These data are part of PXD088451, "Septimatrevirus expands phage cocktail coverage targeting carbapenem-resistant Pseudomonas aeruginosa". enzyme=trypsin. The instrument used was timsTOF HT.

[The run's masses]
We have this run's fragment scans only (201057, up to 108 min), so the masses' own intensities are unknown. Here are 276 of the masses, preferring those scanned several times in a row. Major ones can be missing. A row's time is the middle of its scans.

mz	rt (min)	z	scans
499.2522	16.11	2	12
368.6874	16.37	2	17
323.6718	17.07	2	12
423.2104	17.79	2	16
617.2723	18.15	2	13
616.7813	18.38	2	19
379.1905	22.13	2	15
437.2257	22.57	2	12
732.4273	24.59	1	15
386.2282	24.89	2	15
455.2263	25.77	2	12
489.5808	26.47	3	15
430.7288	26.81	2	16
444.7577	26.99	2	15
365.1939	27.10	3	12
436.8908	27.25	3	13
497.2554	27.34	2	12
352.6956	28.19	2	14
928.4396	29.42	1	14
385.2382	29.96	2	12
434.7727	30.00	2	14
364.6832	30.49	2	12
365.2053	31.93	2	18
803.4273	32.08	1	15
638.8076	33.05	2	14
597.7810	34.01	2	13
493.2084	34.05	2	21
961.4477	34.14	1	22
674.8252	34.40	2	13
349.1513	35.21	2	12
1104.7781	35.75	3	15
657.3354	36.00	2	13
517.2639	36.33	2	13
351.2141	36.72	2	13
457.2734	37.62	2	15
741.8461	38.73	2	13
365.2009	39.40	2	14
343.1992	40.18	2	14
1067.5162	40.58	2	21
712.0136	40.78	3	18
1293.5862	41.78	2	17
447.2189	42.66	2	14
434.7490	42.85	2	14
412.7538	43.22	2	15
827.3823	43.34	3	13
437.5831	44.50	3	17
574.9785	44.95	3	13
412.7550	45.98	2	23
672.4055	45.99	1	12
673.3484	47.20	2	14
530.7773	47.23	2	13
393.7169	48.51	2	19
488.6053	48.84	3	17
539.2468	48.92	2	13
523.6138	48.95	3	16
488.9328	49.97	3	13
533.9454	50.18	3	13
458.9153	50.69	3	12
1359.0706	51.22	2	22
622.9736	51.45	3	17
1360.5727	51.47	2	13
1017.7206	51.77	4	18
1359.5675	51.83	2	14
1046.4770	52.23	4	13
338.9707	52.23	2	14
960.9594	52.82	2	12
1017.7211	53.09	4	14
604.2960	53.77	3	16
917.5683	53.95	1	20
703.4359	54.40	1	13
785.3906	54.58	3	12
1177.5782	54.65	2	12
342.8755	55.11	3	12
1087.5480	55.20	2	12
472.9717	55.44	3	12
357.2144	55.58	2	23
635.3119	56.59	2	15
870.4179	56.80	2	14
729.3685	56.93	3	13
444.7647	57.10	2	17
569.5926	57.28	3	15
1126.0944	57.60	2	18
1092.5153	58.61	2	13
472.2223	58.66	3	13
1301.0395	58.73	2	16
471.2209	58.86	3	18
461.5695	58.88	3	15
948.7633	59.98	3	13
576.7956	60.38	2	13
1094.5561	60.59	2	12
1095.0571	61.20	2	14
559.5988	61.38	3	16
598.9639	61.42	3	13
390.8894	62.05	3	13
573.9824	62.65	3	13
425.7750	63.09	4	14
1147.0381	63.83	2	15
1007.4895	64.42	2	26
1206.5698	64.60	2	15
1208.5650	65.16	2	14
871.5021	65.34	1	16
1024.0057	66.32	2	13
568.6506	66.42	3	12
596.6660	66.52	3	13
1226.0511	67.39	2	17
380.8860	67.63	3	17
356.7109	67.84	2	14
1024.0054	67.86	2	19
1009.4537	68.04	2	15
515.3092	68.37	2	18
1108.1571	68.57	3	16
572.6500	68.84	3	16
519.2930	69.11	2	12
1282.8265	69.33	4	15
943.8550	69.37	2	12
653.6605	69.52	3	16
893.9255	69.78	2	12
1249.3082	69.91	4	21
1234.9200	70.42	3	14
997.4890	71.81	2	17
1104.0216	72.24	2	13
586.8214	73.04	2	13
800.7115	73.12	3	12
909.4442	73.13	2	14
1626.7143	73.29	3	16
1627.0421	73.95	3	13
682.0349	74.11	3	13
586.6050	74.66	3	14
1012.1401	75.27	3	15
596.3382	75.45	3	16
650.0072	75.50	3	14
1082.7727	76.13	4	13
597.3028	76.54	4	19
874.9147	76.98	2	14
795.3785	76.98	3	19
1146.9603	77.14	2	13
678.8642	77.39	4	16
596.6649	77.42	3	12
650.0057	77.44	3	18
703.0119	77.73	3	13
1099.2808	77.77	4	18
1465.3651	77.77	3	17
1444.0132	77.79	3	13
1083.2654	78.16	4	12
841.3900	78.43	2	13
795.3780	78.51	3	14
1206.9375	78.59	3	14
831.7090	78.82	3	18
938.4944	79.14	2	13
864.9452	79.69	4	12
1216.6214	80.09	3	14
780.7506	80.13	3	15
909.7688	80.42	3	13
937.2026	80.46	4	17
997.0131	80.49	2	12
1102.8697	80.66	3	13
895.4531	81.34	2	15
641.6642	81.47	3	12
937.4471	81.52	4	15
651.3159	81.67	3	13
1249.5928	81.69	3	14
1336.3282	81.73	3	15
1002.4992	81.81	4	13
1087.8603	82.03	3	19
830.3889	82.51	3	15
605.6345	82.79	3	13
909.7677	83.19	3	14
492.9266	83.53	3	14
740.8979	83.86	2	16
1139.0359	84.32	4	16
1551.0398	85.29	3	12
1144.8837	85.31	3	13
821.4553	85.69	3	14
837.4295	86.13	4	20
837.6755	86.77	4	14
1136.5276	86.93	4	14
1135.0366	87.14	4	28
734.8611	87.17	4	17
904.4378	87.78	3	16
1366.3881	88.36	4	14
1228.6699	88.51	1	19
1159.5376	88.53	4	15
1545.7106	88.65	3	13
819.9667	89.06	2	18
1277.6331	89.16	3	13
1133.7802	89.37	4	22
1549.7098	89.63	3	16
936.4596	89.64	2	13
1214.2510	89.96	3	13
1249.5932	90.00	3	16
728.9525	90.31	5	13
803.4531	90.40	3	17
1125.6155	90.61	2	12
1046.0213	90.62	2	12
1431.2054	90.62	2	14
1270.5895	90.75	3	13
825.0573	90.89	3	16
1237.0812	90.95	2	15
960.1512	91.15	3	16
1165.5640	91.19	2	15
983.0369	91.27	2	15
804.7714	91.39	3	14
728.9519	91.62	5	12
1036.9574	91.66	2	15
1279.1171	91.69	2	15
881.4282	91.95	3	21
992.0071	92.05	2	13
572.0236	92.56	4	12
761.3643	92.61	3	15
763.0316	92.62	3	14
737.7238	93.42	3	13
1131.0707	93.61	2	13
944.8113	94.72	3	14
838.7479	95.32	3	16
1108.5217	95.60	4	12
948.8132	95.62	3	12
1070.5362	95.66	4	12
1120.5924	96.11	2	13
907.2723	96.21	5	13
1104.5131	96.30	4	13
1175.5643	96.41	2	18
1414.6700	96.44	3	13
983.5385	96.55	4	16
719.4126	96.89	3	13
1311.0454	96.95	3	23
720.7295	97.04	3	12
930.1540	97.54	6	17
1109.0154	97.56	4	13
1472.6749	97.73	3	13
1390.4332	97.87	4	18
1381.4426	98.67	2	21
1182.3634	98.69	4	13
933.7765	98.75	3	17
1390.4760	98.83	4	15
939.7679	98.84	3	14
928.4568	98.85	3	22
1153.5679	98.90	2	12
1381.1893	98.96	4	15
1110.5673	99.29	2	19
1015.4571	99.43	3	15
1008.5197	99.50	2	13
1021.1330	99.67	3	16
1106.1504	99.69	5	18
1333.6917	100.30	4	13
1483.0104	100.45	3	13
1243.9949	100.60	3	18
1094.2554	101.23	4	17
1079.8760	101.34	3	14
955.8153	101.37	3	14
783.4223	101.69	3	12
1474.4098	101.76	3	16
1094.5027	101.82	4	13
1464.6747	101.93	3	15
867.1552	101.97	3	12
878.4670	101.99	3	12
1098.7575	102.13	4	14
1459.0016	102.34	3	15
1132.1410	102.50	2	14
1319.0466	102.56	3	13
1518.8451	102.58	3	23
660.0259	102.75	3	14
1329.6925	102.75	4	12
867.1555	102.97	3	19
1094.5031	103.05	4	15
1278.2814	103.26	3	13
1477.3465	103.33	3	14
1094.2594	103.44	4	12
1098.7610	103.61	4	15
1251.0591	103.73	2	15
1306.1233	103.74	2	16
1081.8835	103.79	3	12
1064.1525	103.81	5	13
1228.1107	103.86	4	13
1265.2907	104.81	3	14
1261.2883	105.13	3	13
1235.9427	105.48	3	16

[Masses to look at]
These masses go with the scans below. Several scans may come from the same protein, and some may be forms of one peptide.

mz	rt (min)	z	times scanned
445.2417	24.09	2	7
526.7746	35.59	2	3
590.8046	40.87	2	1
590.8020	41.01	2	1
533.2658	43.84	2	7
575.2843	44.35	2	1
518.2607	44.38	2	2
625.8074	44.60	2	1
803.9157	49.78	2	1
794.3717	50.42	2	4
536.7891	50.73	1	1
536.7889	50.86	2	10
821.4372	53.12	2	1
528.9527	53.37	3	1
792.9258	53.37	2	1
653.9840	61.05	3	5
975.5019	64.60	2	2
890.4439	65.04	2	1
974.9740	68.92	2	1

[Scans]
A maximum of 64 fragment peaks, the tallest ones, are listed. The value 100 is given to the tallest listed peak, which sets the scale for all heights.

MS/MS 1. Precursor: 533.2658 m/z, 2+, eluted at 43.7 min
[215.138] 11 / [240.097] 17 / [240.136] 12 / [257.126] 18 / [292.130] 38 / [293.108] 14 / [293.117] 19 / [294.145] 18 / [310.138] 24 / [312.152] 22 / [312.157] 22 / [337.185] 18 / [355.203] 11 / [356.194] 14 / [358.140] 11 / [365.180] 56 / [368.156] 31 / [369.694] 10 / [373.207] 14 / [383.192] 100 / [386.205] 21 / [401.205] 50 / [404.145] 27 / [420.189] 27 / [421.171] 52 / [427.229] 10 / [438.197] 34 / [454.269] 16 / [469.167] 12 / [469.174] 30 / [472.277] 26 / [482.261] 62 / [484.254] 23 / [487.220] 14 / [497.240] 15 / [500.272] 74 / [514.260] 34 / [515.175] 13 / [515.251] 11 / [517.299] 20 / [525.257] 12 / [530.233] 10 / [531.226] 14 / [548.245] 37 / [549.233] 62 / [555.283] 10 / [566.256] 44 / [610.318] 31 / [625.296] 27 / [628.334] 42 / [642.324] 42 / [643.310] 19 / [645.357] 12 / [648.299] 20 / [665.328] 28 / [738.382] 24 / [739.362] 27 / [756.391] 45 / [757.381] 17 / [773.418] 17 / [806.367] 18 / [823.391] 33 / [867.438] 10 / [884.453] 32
Hits:
#1 EISAVQQQY (prob. 0.99)
Source protein: Uncharacterized protein (A0A6M4B9K2, Pseudomonas phage Epa15)
Assigned peaks:
| m/z | ion |
|---|---|
| 215.14 | a2 |
| 257.13 | internal QQ |
| 292.13 | y2-H2O |
| 293.12 | y2-NH3 |
| 310.14 | y2 |
| 312.16 | b3-H2O |
| 356.19 | internal VQQ |
| 373.21 | a4 |
| 383.19 | b4-H2O |
| 386.21 | internal SAVQ |
| 401.21 | b4 |
| 420.19 | y3-H2O |
| 421.17 | y3-NH3 |
| 427.23 | internal AVQQ |
| 438.20 | y3 |
| 472.28 | a5 |
| 482.26 | b5-H2O |
| 484.25 | internal VQQQ |
| 500.27 | b5 |
| 548.25 | y4-H2O |
| 549.23 | y4-NH3 |
| 566.26 | y4 |
| 610.32 | b6-H2O |
| 628.33 | b6 |
| 648.30 | y5-NH3 |
| 665.33 | y5 |
| 738.38 | b7-H2O |
| 739.36 | b7-NH3 |
| 756.39 | b7 |
| 806.37 | y7-NH3 |
| 823.39 | y7 |
| 884.45 | b8 |

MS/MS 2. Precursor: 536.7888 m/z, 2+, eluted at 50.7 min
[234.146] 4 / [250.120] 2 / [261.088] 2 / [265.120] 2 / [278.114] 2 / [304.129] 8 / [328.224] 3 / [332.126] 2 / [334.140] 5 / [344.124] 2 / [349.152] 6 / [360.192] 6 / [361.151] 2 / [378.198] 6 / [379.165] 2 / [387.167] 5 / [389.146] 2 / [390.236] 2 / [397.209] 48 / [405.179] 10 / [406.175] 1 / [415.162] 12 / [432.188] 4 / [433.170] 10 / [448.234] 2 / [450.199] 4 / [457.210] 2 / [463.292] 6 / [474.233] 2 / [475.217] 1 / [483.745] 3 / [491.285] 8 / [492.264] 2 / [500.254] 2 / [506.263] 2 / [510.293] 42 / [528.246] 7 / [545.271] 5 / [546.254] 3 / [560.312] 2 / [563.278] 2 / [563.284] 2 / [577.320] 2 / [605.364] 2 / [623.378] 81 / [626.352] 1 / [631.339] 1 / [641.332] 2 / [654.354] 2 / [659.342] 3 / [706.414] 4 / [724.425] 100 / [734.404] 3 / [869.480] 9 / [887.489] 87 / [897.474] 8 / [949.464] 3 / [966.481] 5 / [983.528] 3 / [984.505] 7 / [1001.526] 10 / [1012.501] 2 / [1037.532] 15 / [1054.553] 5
Hits:
#1 ANYTLIYSK (prob. 0.99)
Source protein: Uncharacterized protein (A0A6M4B9K2, Pseudomonas phage Epa15)
Assigned peaks:
| m/z | ion |
|---|---|
| 234.15 | y2 |
| 250.12 | internal NY-CO |
| 265.12 | internal YT |
| 278.11 | internal NY |
| 328.22 | internal TLI |
| 332.13 | b3-NH3 |
| 349.15 | b3 |
| 390.24 | internal LIY |
| 397.21 | y3 |
| 432.19 | b4-H2O |
| 433.17 | b4-NH3 |
| 450.20 | b4 |
| 491.29 | internal YTLI |
| 492.26 | y8-H2O^2 |
| 510.29 | y4 |
| 545.27 | b5-H2O |
| 546.25 | b5-NH3 |
| 563.28 | b5 |
| 605.36 | y5-H2O |
| 623.38 | y5 |
| 659.34 | b6-NH3 |
| 706.41 | y6-H2O |
| 724.43 | y6 |
| 869.48 | y7-H2O |
| 887.49 | y7 |
| 983.53 | y8-H2O |
| 984.51 | y8-NH3 |
| 1001.53 | y8 |

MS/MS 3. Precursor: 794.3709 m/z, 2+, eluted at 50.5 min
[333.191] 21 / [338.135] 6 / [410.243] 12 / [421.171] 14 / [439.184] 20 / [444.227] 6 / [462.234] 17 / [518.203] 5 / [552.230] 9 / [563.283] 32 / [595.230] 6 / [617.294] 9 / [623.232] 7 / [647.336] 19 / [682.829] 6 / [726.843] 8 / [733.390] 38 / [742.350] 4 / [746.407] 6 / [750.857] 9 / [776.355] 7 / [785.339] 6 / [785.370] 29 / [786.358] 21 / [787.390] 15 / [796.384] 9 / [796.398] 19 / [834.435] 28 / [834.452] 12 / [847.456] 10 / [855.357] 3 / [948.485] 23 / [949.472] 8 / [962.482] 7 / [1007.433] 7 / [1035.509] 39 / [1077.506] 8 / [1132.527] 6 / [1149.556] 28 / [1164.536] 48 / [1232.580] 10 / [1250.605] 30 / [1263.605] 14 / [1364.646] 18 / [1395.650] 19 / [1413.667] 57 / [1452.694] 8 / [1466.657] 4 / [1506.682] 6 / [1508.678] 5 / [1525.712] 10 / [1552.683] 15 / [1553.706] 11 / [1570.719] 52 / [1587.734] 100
Hits:
#1 SSYTNSNTGLTEWK (prob. 0.99)
Source protein: Uncharacterized protein (A0A6M4B9K2, Pseudomonas phage Epa15)
Assigned peaks:
| m/z | ion |
|---|---|
| 333.19 | y2 |
| 338.14 | b3 |
| 421.17 | b4-H2O |
| 439.18 | b4 |
| 444.23 | y3-H2O |
| 462.23 | y3 |
| 563.28 | y4 |
| 617.29 | y11-NH3^2 |
| 623.23 | b6-NH3 |
| 733.39 | y6 |
| 742.35 | y13-NH3^2 |
| 750.86 | y13^2 |
| 785.37 | p-H2O^2 |
| 834.44 | y7 |
| 855.36 | b8 |
| 948.49 | y8 |
| 1007.43 | b10-H2O |
| 1035.51 | y9 |
| 1132.53 | y10-NH3 |
| 1149.56 | y10 |
| 1232.58 | y11-H2O |
| 1250.61 | y11 |
| 1395.65 | y12-H2O |
| 1413.67 | y12 |
| 1587.73 | p |

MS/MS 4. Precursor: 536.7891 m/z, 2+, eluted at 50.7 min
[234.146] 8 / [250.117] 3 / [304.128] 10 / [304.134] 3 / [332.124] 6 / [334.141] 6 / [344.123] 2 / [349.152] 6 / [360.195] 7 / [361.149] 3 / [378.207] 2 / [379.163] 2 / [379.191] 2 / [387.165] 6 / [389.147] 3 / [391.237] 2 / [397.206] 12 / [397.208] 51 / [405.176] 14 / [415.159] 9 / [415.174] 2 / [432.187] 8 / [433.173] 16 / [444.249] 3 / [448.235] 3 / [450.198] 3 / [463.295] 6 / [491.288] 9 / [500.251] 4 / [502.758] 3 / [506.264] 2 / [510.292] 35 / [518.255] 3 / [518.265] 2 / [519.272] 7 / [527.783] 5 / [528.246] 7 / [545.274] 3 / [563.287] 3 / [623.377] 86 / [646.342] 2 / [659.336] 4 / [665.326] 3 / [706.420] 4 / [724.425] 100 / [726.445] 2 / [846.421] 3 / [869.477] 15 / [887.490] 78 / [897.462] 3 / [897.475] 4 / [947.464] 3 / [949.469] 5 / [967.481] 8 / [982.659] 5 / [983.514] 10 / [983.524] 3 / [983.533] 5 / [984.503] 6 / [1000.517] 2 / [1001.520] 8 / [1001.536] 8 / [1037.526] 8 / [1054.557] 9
Same precursor as scan 2 and at about the same time. Recurring here: scan 2's b5, y2, y3, y4, y5, y6, y7 and y8.
Hits:
#1 ANYTLIYSK (prob. 0.99)
Source protein: Uncharacterized protein (A0A6M4B9K2, Pseudomonas phage Epa15)
Assigned peaks:
| m/z | ion |
|---|---|
| 234.15 | y2 |
| 332.12 | b3-NH3 |
| 349.15 | b3 |
| 361.15 | internal NYT-H2O |
| 379.16 | internal NYT |
| 397.21 | y3 |
| 432.19 | b4-H2O |
| 433.17 | b4-NH3 |
| 444.25 | y7^2 |
| 450.20 | b4 |
| 491.29 | internal YTLI |
| 510.29 | y4 |
| 527.78 | p-H2O^2 |
| 545.27 | b5-H2O |
| 563.29 | b5 |
| 623.38 | y5 |
| 659.34 | b6-NH3 |
| 706.42 | y6-H2O |
| 724.43 | y6 |
| 869.48 | y7-H2O |
| 887.49 | y7 |
| 983.52 | y8-H2O |
| 984.50 | y8-NH3 |
| 1001.54 | y8 |

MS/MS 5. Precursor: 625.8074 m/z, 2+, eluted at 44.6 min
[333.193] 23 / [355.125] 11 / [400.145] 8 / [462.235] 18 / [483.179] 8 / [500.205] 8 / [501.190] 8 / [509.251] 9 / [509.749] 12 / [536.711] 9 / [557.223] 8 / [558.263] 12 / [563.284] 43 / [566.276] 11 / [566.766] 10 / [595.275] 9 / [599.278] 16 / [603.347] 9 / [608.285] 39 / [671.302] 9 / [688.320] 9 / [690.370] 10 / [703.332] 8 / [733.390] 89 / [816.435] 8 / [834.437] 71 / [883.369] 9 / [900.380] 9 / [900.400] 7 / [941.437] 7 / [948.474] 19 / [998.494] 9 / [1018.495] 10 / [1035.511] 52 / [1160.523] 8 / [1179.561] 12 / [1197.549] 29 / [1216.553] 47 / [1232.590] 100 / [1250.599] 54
Compared with scan 3, the neutral mass is about 337.13 Da lighter. Recurring here: that scan's y2, y3, y4, y6, y7, y8 and y9.
Hits:
#1 TNSNTGLTEWK (prob. 0.99)
Source protein: Uncharacterized protein (A0A6M4B9K2, Pseudomonas phage Epa15)
Assigned peaks:
| m/z | ion |
|---|---|
| 333.19 | y2 |
| 400.15 | b4-NH3 |
| 462.24 | y3 |
| 500.21 | b5-H2O |
| 501.19 | b5-NH3 |
| 509.25 | y9-H2O^2 |
| 509.75 | y9-NH3^2 |
| 563.28 | y4 |
| 566.28 | y10-H2O^2 |
| 566.77 | y10-NH3^2 |
| 671.30 | b7-NH3 |
| 688.32 | b7 |
| 733.39 | y6 |
| 834.44 | y7 |
| 900.40 | b9-H2O |
| 948.47 | y8 |
| 1035.51 | y9 |
| 1250.60 | p |

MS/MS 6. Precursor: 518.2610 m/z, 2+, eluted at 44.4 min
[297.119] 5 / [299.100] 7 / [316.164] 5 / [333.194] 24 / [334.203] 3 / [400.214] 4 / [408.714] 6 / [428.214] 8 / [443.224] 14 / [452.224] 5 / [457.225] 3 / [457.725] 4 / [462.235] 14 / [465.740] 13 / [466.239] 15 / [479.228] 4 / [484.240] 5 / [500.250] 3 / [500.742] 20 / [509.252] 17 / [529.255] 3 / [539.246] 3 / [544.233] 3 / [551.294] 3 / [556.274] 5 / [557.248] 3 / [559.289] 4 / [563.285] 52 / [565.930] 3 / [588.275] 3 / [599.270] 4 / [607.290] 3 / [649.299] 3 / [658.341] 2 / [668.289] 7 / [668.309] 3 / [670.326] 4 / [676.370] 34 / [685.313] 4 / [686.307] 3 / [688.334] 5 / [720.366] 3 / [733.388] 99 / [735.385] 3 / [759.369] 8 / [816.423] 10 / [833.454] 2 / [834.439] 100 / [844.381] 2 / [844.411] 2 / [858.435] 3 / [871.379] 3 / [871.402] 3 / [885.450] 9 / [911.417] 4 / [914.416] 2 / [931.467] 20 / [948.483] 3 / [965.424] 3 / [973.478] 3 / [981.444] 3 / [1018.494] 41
Against scan 5, the neutral mass is about 215.09 Da lighter. The peaks in common include that scan's y2, y3, y4, y6, y7 and y8.
Hits:
#1 SNTGLTEWK (prob. 0.99)
Source protein: Uncharacterized protein (A0A6M4B9K2, Pseudomonas phage Epa15)
Assigned peaks:
| m/z | ion |
|---|---|
| 316.16 | y2-NH3 |
| 333.19 | y2 |
| 408.71 | y7-H2O^2 |
| 462.24 | y3 |
| 465.74 | y8-H2O^2 |
| 466.24 | y8-H2O^2 M+1 |
| 509.25 | p-H2O^2 |
| 556.27 | b6-H2O |
| 563.29 | y4 |
| 676.37 | y5 |
| 685.31 | b7-H2O |
| 686.31 | b7-NH3 |
| 733.39 | y6 |
| 816.42 | y7-H2O |
| 834.44 | y7 |
| 871.40 | b8-H2O |
| 948.48 | y8 |

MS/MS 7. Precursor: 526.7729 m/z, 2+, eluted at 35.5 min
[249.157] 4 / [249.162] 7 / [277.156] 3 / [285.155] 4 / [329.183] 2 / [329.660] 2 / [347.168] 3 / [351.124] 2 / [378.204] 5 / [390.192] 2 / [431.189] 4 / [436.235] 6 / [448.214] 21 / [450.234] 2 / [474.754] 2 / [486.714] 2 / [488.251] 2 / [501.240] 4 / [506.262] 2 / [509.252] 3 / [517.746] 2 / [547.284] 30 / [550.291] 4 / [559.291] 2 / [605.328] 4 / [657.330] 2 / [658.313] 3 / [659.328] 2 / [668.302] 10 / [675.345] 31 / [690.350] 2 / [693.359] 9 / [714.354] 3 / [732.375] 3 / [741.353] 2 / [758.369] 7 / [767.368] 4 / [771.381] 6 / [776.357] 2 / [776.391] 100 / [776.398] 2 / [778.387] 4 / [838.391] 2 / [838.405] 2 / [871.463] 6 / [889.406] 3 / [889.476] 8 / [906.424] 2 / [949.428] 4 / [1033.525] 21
Hits:
#1 YITQVTGDR (prob. 0.99)
Source protein: Uncharacterized protein (A0A6M4B9K2, Pseudomonas phage Epa15)
Assigned peaks:
| m/z | ion |
|---|---|
| 249.16 | a2 |
| 277.16 | b2 |
| 329.18 | internal TQV |
| 329.66 | y6-NH3^2 |
| 347.17 | y3 |
| 378.20 | b3 |
| 431.19 | y4-NH3 |
| 436.24 | y8-H2O^2 |
| 448.21 | y4 |
| 488.25 | b4-H2O |
| 506.26 | b4 |
| 547.28 | y5 |
| 605.33 | b5 |
| 657.33 | y6-H2O |
| 658.31 | y6-NH3 |
| 675.35 | y6 |
| 776.39 | y7 |
| 871.46 | y8-H2O |
| 889.48 | y8 |

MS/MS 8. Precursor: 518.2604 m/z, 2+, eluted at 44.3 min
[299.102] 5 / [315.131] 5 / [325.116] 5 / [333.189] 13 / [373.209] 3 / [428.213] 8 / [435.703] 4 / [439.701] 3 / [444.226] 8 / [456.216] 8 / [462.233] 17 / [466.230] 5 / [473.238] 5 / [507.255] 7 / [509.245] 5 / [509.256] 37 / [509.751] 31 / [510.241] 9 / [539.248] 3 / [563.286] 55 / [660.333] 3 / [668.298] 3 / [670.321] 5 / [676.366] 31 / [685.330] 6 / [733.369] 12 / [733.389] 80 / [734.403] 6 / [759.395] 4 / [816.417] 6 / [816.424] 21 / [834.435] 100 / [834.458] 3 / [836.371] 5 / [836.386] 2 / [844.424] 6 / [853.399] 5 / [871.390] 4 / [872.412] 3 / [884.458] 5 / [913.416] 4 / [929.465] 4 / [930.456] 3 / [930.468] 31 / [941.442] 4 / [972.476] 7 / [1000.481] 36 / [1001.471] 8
The same precursor as scan 6 and at about the same time. The peaks in common include that scan's y2, y3, y4, y5, y6 and y7.
Hits:
#1 SNTGLTEWK (prob. 0.99)
Source protein: Uncharacterized protein (A0A6M4B9K2, Pseudomonas phage Epa15)
Assigned peaks:
| m/z | ion |
|---|---|
| 333.19 | y2 |
| 373.21 | internal TGLT |
| 444.23 | y3-H2O |
| 456.22 | b5-NH3 |
| 462.23 | y3 |
| 466.23 | y8-NH3^2 |
| 473.24 | b5 |
| 509.26 | p-H2O^2 |
| 509.75 | p-NH3^2 |
| 563.29 | y4 |
| 676.37 | y5 |
| 733.39 | y6 |
| 816.42 | y7-H2O |
| 834.44 | y7 |
| 871.39 | b8-H2O |
| 930.47 | y8-H2O |

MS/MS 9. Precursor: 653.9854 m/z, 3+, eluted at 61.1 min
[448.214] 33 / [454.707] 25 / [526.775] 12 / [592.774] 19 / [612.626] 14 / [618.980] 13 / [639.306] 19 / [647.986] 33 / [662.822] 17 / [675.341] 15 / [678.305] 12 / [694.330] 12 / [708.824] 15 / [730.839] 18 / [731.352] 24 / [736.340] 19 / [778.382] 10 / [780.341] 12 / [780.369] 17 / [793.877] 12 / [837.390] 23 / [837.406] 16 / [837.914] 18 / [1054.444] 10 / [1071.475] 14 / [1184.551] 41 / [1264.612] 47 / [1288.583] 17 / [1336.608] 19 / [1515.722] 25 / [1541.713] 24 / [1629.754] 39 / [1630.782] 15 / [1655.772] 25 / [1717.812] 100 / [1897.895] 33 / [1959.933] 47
Hits: unassigned

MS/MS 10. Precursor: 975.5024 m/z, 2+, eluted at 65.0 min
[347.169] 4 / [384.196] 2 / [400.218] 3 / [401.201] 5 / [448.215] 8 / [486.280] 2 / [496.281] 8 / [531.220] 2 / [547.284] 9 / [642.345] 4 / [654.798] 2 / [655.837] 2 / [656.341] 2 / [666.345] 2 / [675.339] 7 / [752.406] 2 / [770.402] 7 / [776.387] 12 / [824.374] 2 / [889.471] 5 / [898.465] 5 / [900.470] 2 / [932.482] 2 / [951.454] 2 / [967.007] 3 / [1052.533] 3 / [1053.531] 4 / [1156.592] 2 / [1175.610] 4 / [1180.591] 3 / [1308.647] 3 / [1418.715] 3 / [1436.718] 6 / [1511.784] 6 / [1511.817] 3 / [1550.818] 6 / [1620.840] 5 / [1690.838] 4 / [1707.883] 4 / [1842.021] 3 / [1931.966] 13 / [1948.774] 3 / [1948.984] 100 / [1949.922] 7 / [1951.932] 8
Hits: no peptide assigned

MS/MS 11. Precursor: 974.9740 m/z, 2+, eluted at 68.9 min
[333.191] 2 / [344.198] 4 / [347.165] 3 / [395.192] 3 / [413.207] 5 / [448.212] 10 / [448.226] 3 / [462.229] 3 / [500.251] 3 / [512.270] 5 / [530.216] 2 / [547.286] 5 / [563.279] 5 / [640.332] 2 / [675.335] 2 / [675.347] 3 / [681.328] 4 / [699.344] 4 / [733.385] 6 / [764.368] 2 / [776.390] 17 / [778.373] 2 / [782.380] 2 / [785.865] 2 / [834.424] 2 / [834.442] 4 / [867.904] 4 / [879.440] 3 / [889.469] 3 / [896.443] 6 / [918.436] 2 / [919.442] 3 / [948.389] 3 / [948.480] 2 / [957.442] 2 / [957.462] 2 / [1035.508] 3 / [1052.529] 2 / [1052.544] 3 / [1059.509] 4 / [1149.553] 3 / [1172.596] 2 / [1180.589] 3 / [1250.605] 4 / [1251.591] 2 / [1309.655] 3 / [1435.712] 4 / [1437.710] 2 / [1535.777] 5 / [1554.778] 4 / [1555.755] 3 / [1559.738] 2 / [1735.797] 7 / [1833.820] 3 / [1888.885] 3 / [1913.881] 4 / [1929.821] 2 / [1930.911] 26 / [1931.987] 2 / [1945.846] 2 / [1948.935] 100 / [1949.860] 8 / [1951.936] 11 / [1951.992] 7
Compared with scan 3, this peptide measures about 361.21 Da heavier. Recurring here: that scan's y3, y4, y6, y7, y8, y9, y10 and y11. Shifted by that mass: that scan's b3 to 699.34 (b6 here).
Hits:
#1 ITFSSYTNSNTGLTEWK (prob. 0.99)
Source protein: Uncharacterized protein (A0A6M4B9K2, Pseudomonas phage Epa15)
Assigned peaks:
| m/z | ion |
|---|---|
| 333.19 | y2 |
| 344.20 | b3-H2O |
| 462.23 | y3 |
| 563.28 | y4 |
| 681.33 | b6-H2O |
| 699.34 | b6 |
| 733.39 | y6 |
| 782.38 | b7-H2O |
| 785.87 | y14-NH3^2 |
| 834.44 | y7 |
| 867.90 | y15^2 |
| 918.44 | y16^2 |
| 948.48 | y8 |
| 1035.51 | y9 |
| 1149.55 | y10 |
| 1250.61 | y11 |
| 1948.94 | p |

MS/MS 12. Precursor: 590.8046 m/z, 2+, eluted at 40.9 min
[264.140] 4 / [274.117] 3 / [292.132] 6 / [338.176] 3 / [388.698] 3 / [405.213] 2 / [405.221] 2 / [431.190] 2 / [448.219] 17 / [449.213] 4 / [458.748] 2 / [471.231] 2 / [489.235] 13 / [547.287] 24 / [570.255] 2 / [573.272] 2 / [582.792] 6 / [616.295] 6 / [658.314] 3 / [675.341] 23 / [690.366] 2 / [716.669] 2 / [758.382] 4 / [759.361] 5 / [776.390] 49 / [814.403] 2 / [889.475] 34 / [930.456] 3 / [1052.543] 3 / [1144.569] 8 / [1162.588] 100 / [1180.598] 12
Against scan 7, this peptide measures about 128.06 Da heavier. The peaks in common include that scan's y4, y5, y6, y7 and y8. Shifted by that mass: that scan's b2 to 405.21 (b3 here).
Hits:
#1 QYITQVTGDR (prob. 0.99)
Source protein: Uncharacterized protein (A0A6M4B9K2, Pseudomonas phage Epa15)
Assigned peaks:
| m/z | ion |
|---|---|
| 264.14 | a2 |
| 274.12 | b2-H2O |
| 292.13 | b2 |
| 338.18 | y6^2 |
| 388.70 | y7^2 |
| 405.21 | b3 |
| 431.19 | y4-NH3 |
| 448.22 | y4 |
| 489.24 | b4-NH3 |
| 547.29 | y5 |
| 658.31 | y6-NH3 |
| 675.34 | y6 |
| 758.38 | y7-H2O |
| 759.36 | y7-NH3 |
| 776.39 | y7 |
| 889.48 | y8 |
| 1052.54 | y9 |
| 1180.60 | p |

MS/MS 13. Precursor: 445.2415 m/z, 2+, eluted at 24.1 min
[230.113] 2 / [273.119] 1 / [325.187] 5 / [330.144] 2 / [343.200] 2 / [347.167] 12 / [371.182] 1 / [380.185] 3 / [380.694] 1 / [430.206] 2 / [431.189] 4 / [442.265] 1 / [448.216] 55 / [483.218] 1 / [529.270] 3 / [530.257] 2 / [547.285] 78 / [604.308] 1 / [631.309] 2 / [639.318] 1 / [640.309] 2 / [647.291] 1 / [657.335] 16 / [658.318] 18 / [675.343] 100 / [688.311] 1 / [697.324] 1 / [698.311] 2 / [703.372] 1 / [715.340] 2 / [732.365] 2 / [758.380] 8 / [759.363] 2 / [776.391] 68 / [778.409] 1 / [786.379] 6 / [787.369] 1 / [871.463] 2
Against scan 7, the neutral mass is about 163.06 Da lighter. The peaks in common include scan 7's y3, y4, y5, y6 and y7. Moved by the same mass: scan 7's b4 to 343.20 (b3 here), b5 to 442.27 (b4 here).
Hits:
#1 ITQVTGDR (prob. 0.99)
Source protein: Uncharacterized protein (A0A6M4B9K2, Pseudomonas phage Epa15)
Assigned peaks:
| m/z | ion |
|---|---|
| 230.11 | internal TQ |
| 273.12 | y2-NH3 |
| 325.19 | b3-H2O |
| 330.14 | y3-NH3 |
| 343.20 | b3 |
| 347.17 | y3 |
| 380.19 | y7-NH3^2 |
| 430.21 | y4-H2O |
| 431.19 | y4-NH3 |
| 442.27 | b4 |
| 448.22 | y4 |
| 529.27 | y5-H2O |
| 530.26 | y5-NH3 |
| 547.29 | y5 |
| 657.34 | y6-H2O |
| 658.32 | y6-NH3 |
| 675.34 | y6 |
| 758.38 | y7-H2O |
| 759.36 | y7-NH3 |
| 776.39 | y7 |

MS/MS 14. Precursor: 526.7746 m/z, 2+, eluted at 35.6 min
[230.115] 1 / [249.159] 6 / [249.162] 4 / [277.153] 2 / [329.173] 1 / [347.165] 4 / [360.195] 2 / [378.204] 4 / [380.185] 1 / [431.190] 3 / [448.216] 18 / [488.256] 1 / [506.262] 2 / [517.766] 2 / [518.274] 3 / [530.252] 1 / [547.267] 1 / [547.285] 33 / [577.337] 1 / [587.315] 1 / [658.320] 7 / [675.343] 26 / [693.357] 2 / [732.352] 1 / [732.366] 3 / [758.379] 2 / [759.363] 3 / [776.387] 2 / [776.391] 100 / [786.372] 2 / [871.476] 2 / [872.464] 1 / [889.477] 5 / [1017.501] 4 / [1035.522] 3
The same precursor as scan 7 and at about the same time. Recurring here: scan 7's b3, b4, y3, y4, y5, y6, y7 and y8.
Hits:
#1 YITQVTGDR (prob. 0.99)
Source protein: Uncharacterized protein (A0A6M4B9K2, Pseudomonas phage Epa15)
Assigned peaks:
| m/z | ion |
|---|---|
| 230.12 | internal TQ |
| 249.16 | a2 |
| 277.15 | b2 |
| 329.17 | y6-H2O^2 |
| 347.17 | y3 |
| 360.20 | b3-H2O |
| 378.20 | b3 |
| 380.19 | y7-NH3^2 |
| 431.19 | y4-NH3 |
| 448.22 | y4 |
| 488.26 | b4-H2O |
| 506.26 | b4 |
| 517.77 | p-H2O^2 |
| 530.25 | y5-NH3 |
| 547.29 | y5 |
| 587.32 | b5-H2O |
| 658.32 | y6-NH3 |
| 675.34 | y6 |
| 758.38 | y7-H2O |
| 759.36 | y7-NH3 |
| 776.39 | y7 |
| 889.48 | y8 |

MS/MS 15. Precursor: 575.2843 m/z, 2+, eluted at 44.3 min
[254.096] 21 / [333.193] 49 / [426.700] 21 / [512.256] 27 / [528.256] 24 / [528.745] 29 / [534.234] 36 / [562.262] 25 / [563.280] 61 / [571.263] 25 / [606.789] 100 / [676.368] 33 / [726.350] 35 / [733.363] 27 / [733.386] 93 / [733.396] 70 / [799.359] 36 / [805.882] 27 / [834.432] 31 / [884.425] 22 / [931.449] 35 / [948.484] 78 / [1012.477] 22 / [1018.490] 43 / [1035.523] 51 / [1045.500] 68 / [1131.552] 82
Compared with scan 5, the neutral mass is about 101.05 Da lighter. Shared peaks include scan 5's y2, y4, y6, y7, y8 and y9.
Hits:
#1 NSNTGLTEWK (prob. 0.99)
Source protein: Uncharacterized protein (A0A6M4B9K2, Pseudomonas phage Epa15)
Assigned peaks:
| m/z | ion |
|---|---|
| 333.19 | y2 |
| 563.28 | y4 |
| 676.37 | y5 |
| 733.39 | y6 |
| 799.36 | b8-H2O |
| 834.43 | y7 |
| 931.45 | y8-NH3 |
| 948.48 | y8 |
| 1018.49 | y9-NH3 |
| 1035.52 | y9 |

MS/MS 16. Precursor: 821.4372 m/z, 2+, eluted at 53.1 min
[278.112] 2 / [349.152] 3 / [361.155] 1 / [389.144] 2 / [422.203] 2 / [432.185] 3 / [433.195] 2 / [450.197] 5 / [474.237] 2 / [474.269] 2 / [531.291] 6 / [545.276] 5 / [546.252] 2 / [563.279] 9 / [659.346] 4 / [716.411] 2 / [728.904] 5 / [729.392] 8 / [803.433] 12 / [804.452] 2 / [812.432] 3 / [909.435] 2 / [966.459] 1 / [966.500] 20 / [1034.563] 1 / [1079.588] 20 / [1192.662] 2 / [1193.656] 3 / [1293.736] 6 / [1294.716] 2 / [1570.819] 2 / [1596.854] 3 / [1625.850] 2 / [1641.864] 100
Relative to scan 4, this peptide measures about 569.30 Da heavier. Recurring here: scan 4's b3, b4 and b5. Shifted by that mass: that scan's y2 to 803.43 (y7 here), y3 to 966.50 (y8 here), y4 to 1079.59 (y9 here), y5 to 1192.66 (y10 here), y6 to 1293.74 (y11 here).
Hits:
#1 ANYTLIYSK[Carbamidomethyl]GDAIR (prob. 0.75)
#2 none of these (prob. 0.25)
Source protein: Uncharacterized protein (A0A6M4B9K2, Pseudomonas phage Epa15), if the peptide is right
Assigned peaks:
| m/z | ion |
|---|---|
| 278.11 | internal NY |
| 349.15 | b3 |
| 422.20 | a4 |
| 432.19 | b4-H2O |
| 450.20 | b4 |
| 474.27 | y4 |
| 531.29 | y5 |
| 545.28 | b5-H2O |
| 546.25 | b5-NH3 |
| 563.28 | b5 |
| 659.35 | b6-NH3 |
| 716.41 | y6 |
| 728.90 | y12^2 |
| 803.43 | y7 |
| 812.43 | p-H2O^2 |
| 909.44 | b8-NH3 |
| 966.50 | y8 |
| 1079.59 | y9 |
| 1192.66 | y10 |
| 1193.66 | y10 M+1 |
| 1293.74 | y11 |
| 1570.82 | y13 |
| 1641.86 | p |

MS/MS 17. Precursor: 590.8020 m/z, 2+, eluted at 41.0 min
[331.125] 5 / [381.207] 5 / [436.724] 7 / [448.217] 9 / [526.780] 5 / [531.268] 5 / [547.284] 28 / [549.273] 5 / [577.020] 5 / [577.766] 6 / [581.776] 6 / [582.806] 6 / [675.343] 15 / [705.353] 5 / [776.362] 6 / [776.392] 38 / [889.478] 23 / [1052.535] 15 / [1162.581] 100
The same precursor as scan 12 and at about the same time. Recurring here: that scan's y4, y5, y6, y7, y8 and y9.
Hits:
#1 QYITQVTGDR (prob. 0.99)
Source protein: Uncharacterized protein (A0A6M4B9K2, Pseudomonas phage Epa15)
Assigned peaks:
| m/z | ion |
|---|---|
| 436.72 | y8-NH3^2 |
| 448.22 | y4 |
| 526.78 | y9^2 |
| 547.28 | y5 |
| 675.34 | y6 |
| 776.39 | y7 |
| 889.48 | y8 |
| 1052.54 | y9 |

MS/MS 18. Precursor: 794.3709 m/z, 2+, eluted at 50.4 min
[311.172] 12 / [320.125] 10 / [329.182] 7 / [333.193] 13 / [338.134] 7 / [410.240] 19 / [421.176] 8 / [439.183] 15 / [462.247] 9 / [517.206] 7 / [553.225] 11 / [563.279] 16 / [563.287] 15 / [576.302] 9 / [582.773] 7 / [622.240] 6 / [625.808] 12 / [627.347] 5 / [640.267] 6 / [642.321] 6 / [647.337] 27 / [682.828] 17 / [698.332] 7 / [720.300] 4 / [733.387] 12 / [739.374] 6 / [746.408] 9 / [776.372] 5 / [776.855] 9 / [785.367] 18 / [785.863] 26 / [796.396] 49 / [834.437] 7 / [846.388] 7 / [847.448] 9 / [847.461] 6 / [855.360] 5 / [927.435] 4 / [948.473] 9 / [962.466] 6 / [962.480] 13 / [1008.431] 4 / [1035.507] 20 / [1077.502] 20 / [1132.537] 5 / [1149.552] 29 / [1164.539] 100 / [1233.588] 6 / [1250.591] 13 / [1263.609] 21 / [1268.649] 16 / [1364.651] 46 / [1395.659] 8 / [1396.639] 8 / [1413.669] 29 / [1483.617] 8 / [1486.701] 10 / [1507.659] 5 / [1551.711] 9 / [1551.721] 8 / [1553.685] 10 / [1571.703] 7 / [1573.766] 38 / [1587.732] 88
Same precursor as scan 3 and at about the same time. The peaks in common include scan 3's y4, y6, y7, y8, y9, y10, y11 and y12.
Hits:
#1 SSYTNSNTGLTEWK (prob. 0.99)
Source protein: Uncharacterized protein (A0A6M4B9K2, Pseudomonas phage Epa15)
Assigned peaks:
| m/z | ion |
|---|---|
| 320.13 | b3-H2O |
| 333.19 | y2 |
| 338.13 | b3 |
| 421.18 | b4-H2O |
| 439.18 | b4 |
| 553.23 | b5 |
| 563.28 | y4 |
| 622.24 | b6-H2O |
| 625.81 | y11^2 |
| 640.27 | b6 |
| 698.33 | y12-H2O^2 |
| 733.39 | y6 |
| 785.37 | p-H2O^2 |
| 785.86 | p-NH3^2 |
| 834.44 | y7 |
| 855.36 | b8 |
| 948.47 | y8 |
| 1008.43 | b10-NH3 |
| 1035.51 | y9 |
| 1132.54 | y10-NH3 |
| 1149.55 | y10 |
| 1233.59 | y11-NH3 |
| 1250.59 | y11 |
| 1395.66 | y12-H2O |
| 1396.64 | y12-NH3 |
| 1413.67 | y12 |
| 1587.73 | p |

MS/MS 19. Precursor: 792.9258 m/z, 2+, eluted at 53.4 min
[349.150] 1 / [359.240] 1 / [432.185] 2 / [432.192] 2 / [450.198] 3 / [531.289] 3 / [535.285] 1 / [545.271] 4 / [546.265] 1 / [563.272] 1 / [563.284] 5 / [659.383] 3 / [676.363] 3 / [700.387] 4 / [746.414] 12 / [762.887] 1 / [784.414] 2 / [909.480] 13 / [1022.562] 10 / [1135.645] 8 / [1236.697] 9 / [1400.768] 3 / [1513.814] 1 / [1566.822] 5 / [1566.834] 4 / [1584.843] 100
Against scan 4, the neutral mass is about 512.27 Da heavier. Recurring here: that scan's b3, b4 and b5. Shifted by that mass: that scan's y2 to 746.41 (y7 here), y3 to 909.48 (y8 here), y4 to 1022.56 (y9 here), y5 to 1135.65 (y10 here), y6 to 1236.70 (y11 here).
Hits:
#1 ANYTLIYSKGDAIR (prob. 0.99)
Source protein: Uncharacterized protein (A0A6M4B9K2, Pseudomonas phage Epa15)
Assigned peaks:
| m/z | ion |
|---|---|
| 349.15 | b3 |
| 359.24 | y3 |
| 432.19 | b4-H2O |
| 450.20 | b4 |
| 531.29 | y5 |
| 535.29 | a5 |
| 545.27 | b5-H2O |
| 563.28 | b5 |
| 659.38 | y6 |
| 676.36 | b6 |
| 700.39 | y12^2 |
| 746.41 | y7 |
| 784.41 | p-NH3^2 |
| 909.48 | y8 |
| 1022.56 | y9 |
| 1135.65 | y10 |
| 1236.70 | y11 |
| 1513.81 | y13 |
| 1584.84 | p |

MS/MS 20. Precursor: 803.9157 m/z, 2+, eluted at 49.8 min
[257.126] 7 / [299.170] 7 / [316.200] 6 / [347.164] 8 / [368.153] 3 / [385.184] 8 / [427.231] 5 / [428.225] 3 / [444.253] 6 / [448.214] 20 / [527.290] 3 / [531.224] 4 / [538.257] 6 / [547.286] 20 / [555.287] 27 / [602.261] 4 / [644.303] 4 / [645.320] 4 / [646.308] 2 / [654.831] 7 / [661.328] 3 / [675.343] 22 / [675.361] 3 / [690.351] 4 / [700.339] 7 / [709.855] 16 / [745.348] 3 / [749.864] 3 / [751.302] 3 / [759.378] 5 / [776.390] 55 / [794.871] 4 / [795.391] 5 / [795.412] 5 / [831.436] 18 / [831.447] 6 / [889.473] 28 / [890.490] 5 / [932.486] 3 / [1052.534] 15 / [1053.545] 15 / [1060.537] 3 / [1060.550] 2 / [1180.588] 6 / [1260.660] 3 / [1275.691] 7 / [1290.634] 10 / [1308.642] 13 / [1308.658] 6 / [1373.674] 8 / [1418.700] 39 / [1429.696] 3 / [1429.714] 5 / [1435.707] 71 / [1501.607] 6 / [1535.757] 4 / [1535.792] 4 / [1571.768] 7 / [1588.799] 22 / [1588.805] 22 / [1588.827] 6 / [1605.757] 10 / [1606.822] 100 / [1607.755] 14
Relative to scan 12, this peptide measures about 426.22 Da heavier. The peaks in common include that scan's y4, y5, y6, y7, y8 and y9. Moved by the same mass: scan 12's b3 to 831.44 (b7 here).
Hits:
#1 AVQQQYITQVTGDR (prob. 0.99)
Source protein: Uncharacterized protein (A0A6M4B9K2, Pseudomonas phage Epa15)
Assigned peaks:
| m/z | ion |
|---|---|
| 257.13 | internal QQ |
| 299.17 | b3 |
| 347.16 | y3 |
| 385.18 | internal QQQ |
| 427.23 | b4 |
| 448.21 | y4 |
| 527.29 | a5 |
| 538.26 | b5-NH3 |
| 547.29 | y5 |
| 555.29 | b5 |
| 646.31 | y11-NH3^2 |
| 654.83 | y11^2 |
| 675.34 | y6 |
| 700.34 | b6-H2O |
| 709.86 | y12-H2O^2 |
| 759.38 | y13-H2O^2 |
| 776.39 | y7 |
| 795.39 | p-NH3^2 |
| 831.44 | b7 |
| 889.47 | y8 |
| 932.49 | b8 |
| 1052.53 | y9 |
| 1053.55 | y9 M+1 |
| 1060.54 | b9 |
| 1180.59 | y10 |
| 1260.66 | b11 |
| 1290.63 | y11-H2O |
| 1308.66 | y11 |
| 1418.70 | y12-H2O |
| 1535.79 | y13 |
| 1606.82 | p |

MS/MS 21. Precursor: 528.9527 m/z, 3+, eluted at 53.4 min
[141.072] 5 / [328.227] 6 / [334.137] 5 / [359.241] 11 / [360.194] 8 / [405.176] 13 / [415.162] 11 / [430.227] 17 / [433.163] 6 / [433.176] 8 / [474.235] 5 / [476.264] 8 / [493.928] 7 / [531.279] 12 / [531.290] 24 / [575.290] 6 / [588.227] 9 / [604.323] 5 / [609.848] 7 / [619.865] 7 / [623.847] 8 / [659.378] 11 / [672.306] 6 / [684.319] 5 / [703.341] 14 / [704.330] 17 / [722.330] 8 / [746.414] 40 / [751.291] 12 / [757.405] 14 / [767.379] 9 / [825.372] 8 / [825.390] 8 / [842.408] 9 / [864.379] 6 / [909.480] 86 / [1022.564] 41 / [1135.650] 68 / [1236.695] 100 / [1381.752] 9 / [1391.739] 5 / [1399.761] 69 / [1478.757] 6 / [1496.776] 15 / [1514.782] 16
The same neutral mass as scan 19, in a different charge state and at about the same time. The peaks in common include that scan's y3, y5, y6, y7, y8, y9, y10 and y11.
Hits:
#1 ANYTLIYSKGDAIR (prob. 0.99)
Source protein: Uncharacterized protein (A0A6M4B9K2, Pseudomonas phage Epa15)
Assigned peaks:
| m/z | ion |
|---|---|
| 359.24 | y3 |
| 433.18 | b4-NH3 |
| 531.29 | y5 |
| 609.85 | y11-H2O^2 |
| 659.38 | y6 |
| 746.41 | y7 |
| 757.41 | y13^2 |
| 909.48 | y8 |
| 1022.56 | y9 |
| 1135.65 | y10 |
| 1236.70 | y11 |
| 1381.75 | y12-H2O |
| 1399.76 | y12 |
| 1496.78 | y13-NH3 |

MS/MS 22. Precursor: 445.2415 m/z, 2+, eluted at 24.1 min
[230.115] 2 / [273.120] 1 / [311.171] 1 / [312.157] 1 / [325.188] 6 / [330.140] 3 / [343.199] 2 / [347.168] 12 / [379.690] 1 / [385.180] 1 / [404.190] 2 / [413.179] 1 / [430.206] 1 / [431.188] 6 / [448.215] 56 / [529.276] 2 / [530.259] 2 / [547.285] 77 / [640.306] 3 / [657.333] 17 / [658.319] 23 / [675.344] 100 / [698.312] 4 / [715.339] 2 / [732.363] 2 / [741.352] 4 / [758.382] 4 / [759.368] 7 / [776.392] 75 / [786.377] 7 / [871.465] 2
The same precursor as scan 13 and at about the same time. Shared peaks include scan 13's b3, y3, y4, y5, y6 and y7.
Hits:
#1 ITQVTGDR (prob. 0.99)
Source protein: Uncharacterized protein (A0A6M4B9K2, Pseudomonas phage Epa15)
Assigned peaks:
| m/z | ion |
|---|---|
| 230.12 | internal TQ |
| 273.12 | y2-NH3 |
| 325.19 | b3-H2O |
| 330.14 | y3-NH3 |
| 343.20 | b3 |
| 347.17 | y3 |
| 379.69 | y7-H2O^2 |
| 430.21 | y4-H2O |
| 431.19 | y4-NH3 |
| 448.22 | y4 |
| 529.28 | y5-H2O |
| 530.26 | y5-NH3 |
| 547.29 | y5 |
| 657.33 | y6-H2O |
| 658.32 | y6-NH3 |
| 675.34 | y6 |
| 758.38 | y7-H2O |
| 759.37 | y7-NH3 |
| 776.39 | y7 |

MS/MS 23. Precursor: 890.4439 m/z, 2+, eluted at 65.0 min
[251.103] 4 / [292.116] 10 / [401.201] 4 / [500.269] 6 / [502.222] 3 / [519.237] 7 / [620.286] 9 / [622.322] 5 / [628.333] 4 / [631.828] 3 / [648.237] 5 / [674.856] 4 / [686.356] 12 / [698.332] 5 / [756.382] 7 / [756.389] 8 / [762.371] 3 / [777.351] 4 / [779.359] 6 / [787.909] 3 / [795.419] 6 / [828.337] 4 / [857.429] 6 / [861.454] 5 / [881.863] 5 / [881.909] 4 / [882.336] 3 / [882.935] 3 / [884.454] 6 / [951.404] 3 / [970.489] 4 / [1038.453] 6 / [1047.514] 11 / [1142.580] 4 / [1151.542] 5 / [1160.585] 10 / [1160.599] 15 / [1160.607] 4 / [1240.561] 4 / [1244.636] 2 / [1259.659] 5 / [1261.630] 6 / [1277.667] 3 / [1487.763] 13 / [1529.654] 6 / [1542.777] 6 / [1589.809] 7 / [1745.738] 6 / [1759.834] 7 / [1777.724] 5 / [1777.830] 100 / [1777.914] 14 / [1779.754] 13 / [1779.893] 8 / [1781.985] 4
Against scan 1, this peptide measures about 714.36 Da heavier. Recurring here: scan 1's b4, b5, b6, b7 and b8.
Hits:
#1 EISAVQQQYITQVTGD (prob. 0.99)
Source protein: Uncharacterized protein (A0A6M4B9K2, Pseudomonas phage Epa15)
Assigned peaks:
| m/z | ion |
|---|---|
| 292.12 | y3 |
| 401.20 | b4 |
| 500.27 | b5 |
| 502.22 | y5-NH3 |
| 519.24 | y5 |
| 620.29 | y6 |
| 628.33 | b6 |
| 756.39 | b7 |
| 884.45 | b8 |
| 1047.51 | b9 |
| 1142.58 | b10-H2O |
| 1160.60 | b10 |
| 1244.64 | b11-NH3 |
| 1261.63 | b11 |
| 1589.81 | b14 |

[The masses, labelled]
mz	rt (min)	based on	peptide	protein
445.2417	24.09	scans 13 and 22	ITQVTGDR	Uncharacterized protein (A0A6M4B9K2)
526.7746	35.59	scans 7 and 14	YITQVTGDR	Uncharacterized protein (A0A6M4B9K2)
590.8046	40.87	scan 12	QYITQVTGDR	Uncharacterized protein (A0A6M4B9K2)
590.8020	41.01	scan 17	QYITQVTGDR	Uncharacterized protein (A0A6M4B9K2)
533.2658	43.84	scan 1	EISAVQQQY	Uncharacterized protein (A0A6M4B9K2)
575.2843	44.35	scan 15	NSNTGLTEWK	Uncharacterized protein (A0A6M4B9K2)
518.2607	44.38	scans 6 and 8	SNTGLTEWK	Uncharacterized protein (A0A6M4B9K2)
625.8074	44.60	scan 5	TNSNTGLTEWK	Uncharacterized protein (A0A6M4B9K2)
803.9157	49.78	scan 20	AVQQQYITQVTGDR	Uncharacterized protein (A0A6M4B9K2)
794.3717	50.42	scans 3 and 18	SSYTNSNTGLTEWK	Uncharacterized protein (A0A6M4B9K2)
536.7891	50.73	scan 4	ANYTLIYSK	Uncharacterized protein (A0A6M4B9K2)
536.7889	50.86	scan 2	ANYTLIYSK	Uncharacterized protein (A0A6M4B9K2)
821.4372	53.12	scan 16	ANYTLIYSK[Carbamidomethyl]GDAIR (uncertain)	Uncharacterized protein (A0A6M4B9K2), if the peptide is right
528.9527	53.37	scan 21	ANYTLIYSKGDAIR	Uncharacterized protein (A0A6M4B9K2)
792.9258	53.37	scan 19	ANYTLIYSKGDAIR	Uncharacterized protein (A0A6M4B9K2)
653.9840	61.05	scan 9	unassigned	-
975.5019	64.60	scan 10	unassigned	-
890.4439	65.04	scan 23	EISAVQQQYITQVTGD	Uncharacterized protein (A0A6M4B9K2)
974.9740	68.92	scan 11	ITFSSYTNSNTGLTEWK	Uncharacterized protein (A0A6M4B9K2)

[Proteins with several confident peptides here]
- Scans 1, 2, 3, 4, 5, 6, 7, 8, 11, 12, 13, 14, 15, 17, 18, 19, 20, 21, 22 and 23: 13 peptides of Uncharacterized protein (A0A6M4B9K2, Pseudomonas phage Epa15). These scans cover residues 405-421 and 436-466 of its 475 residues. Scan 16 may belong here too.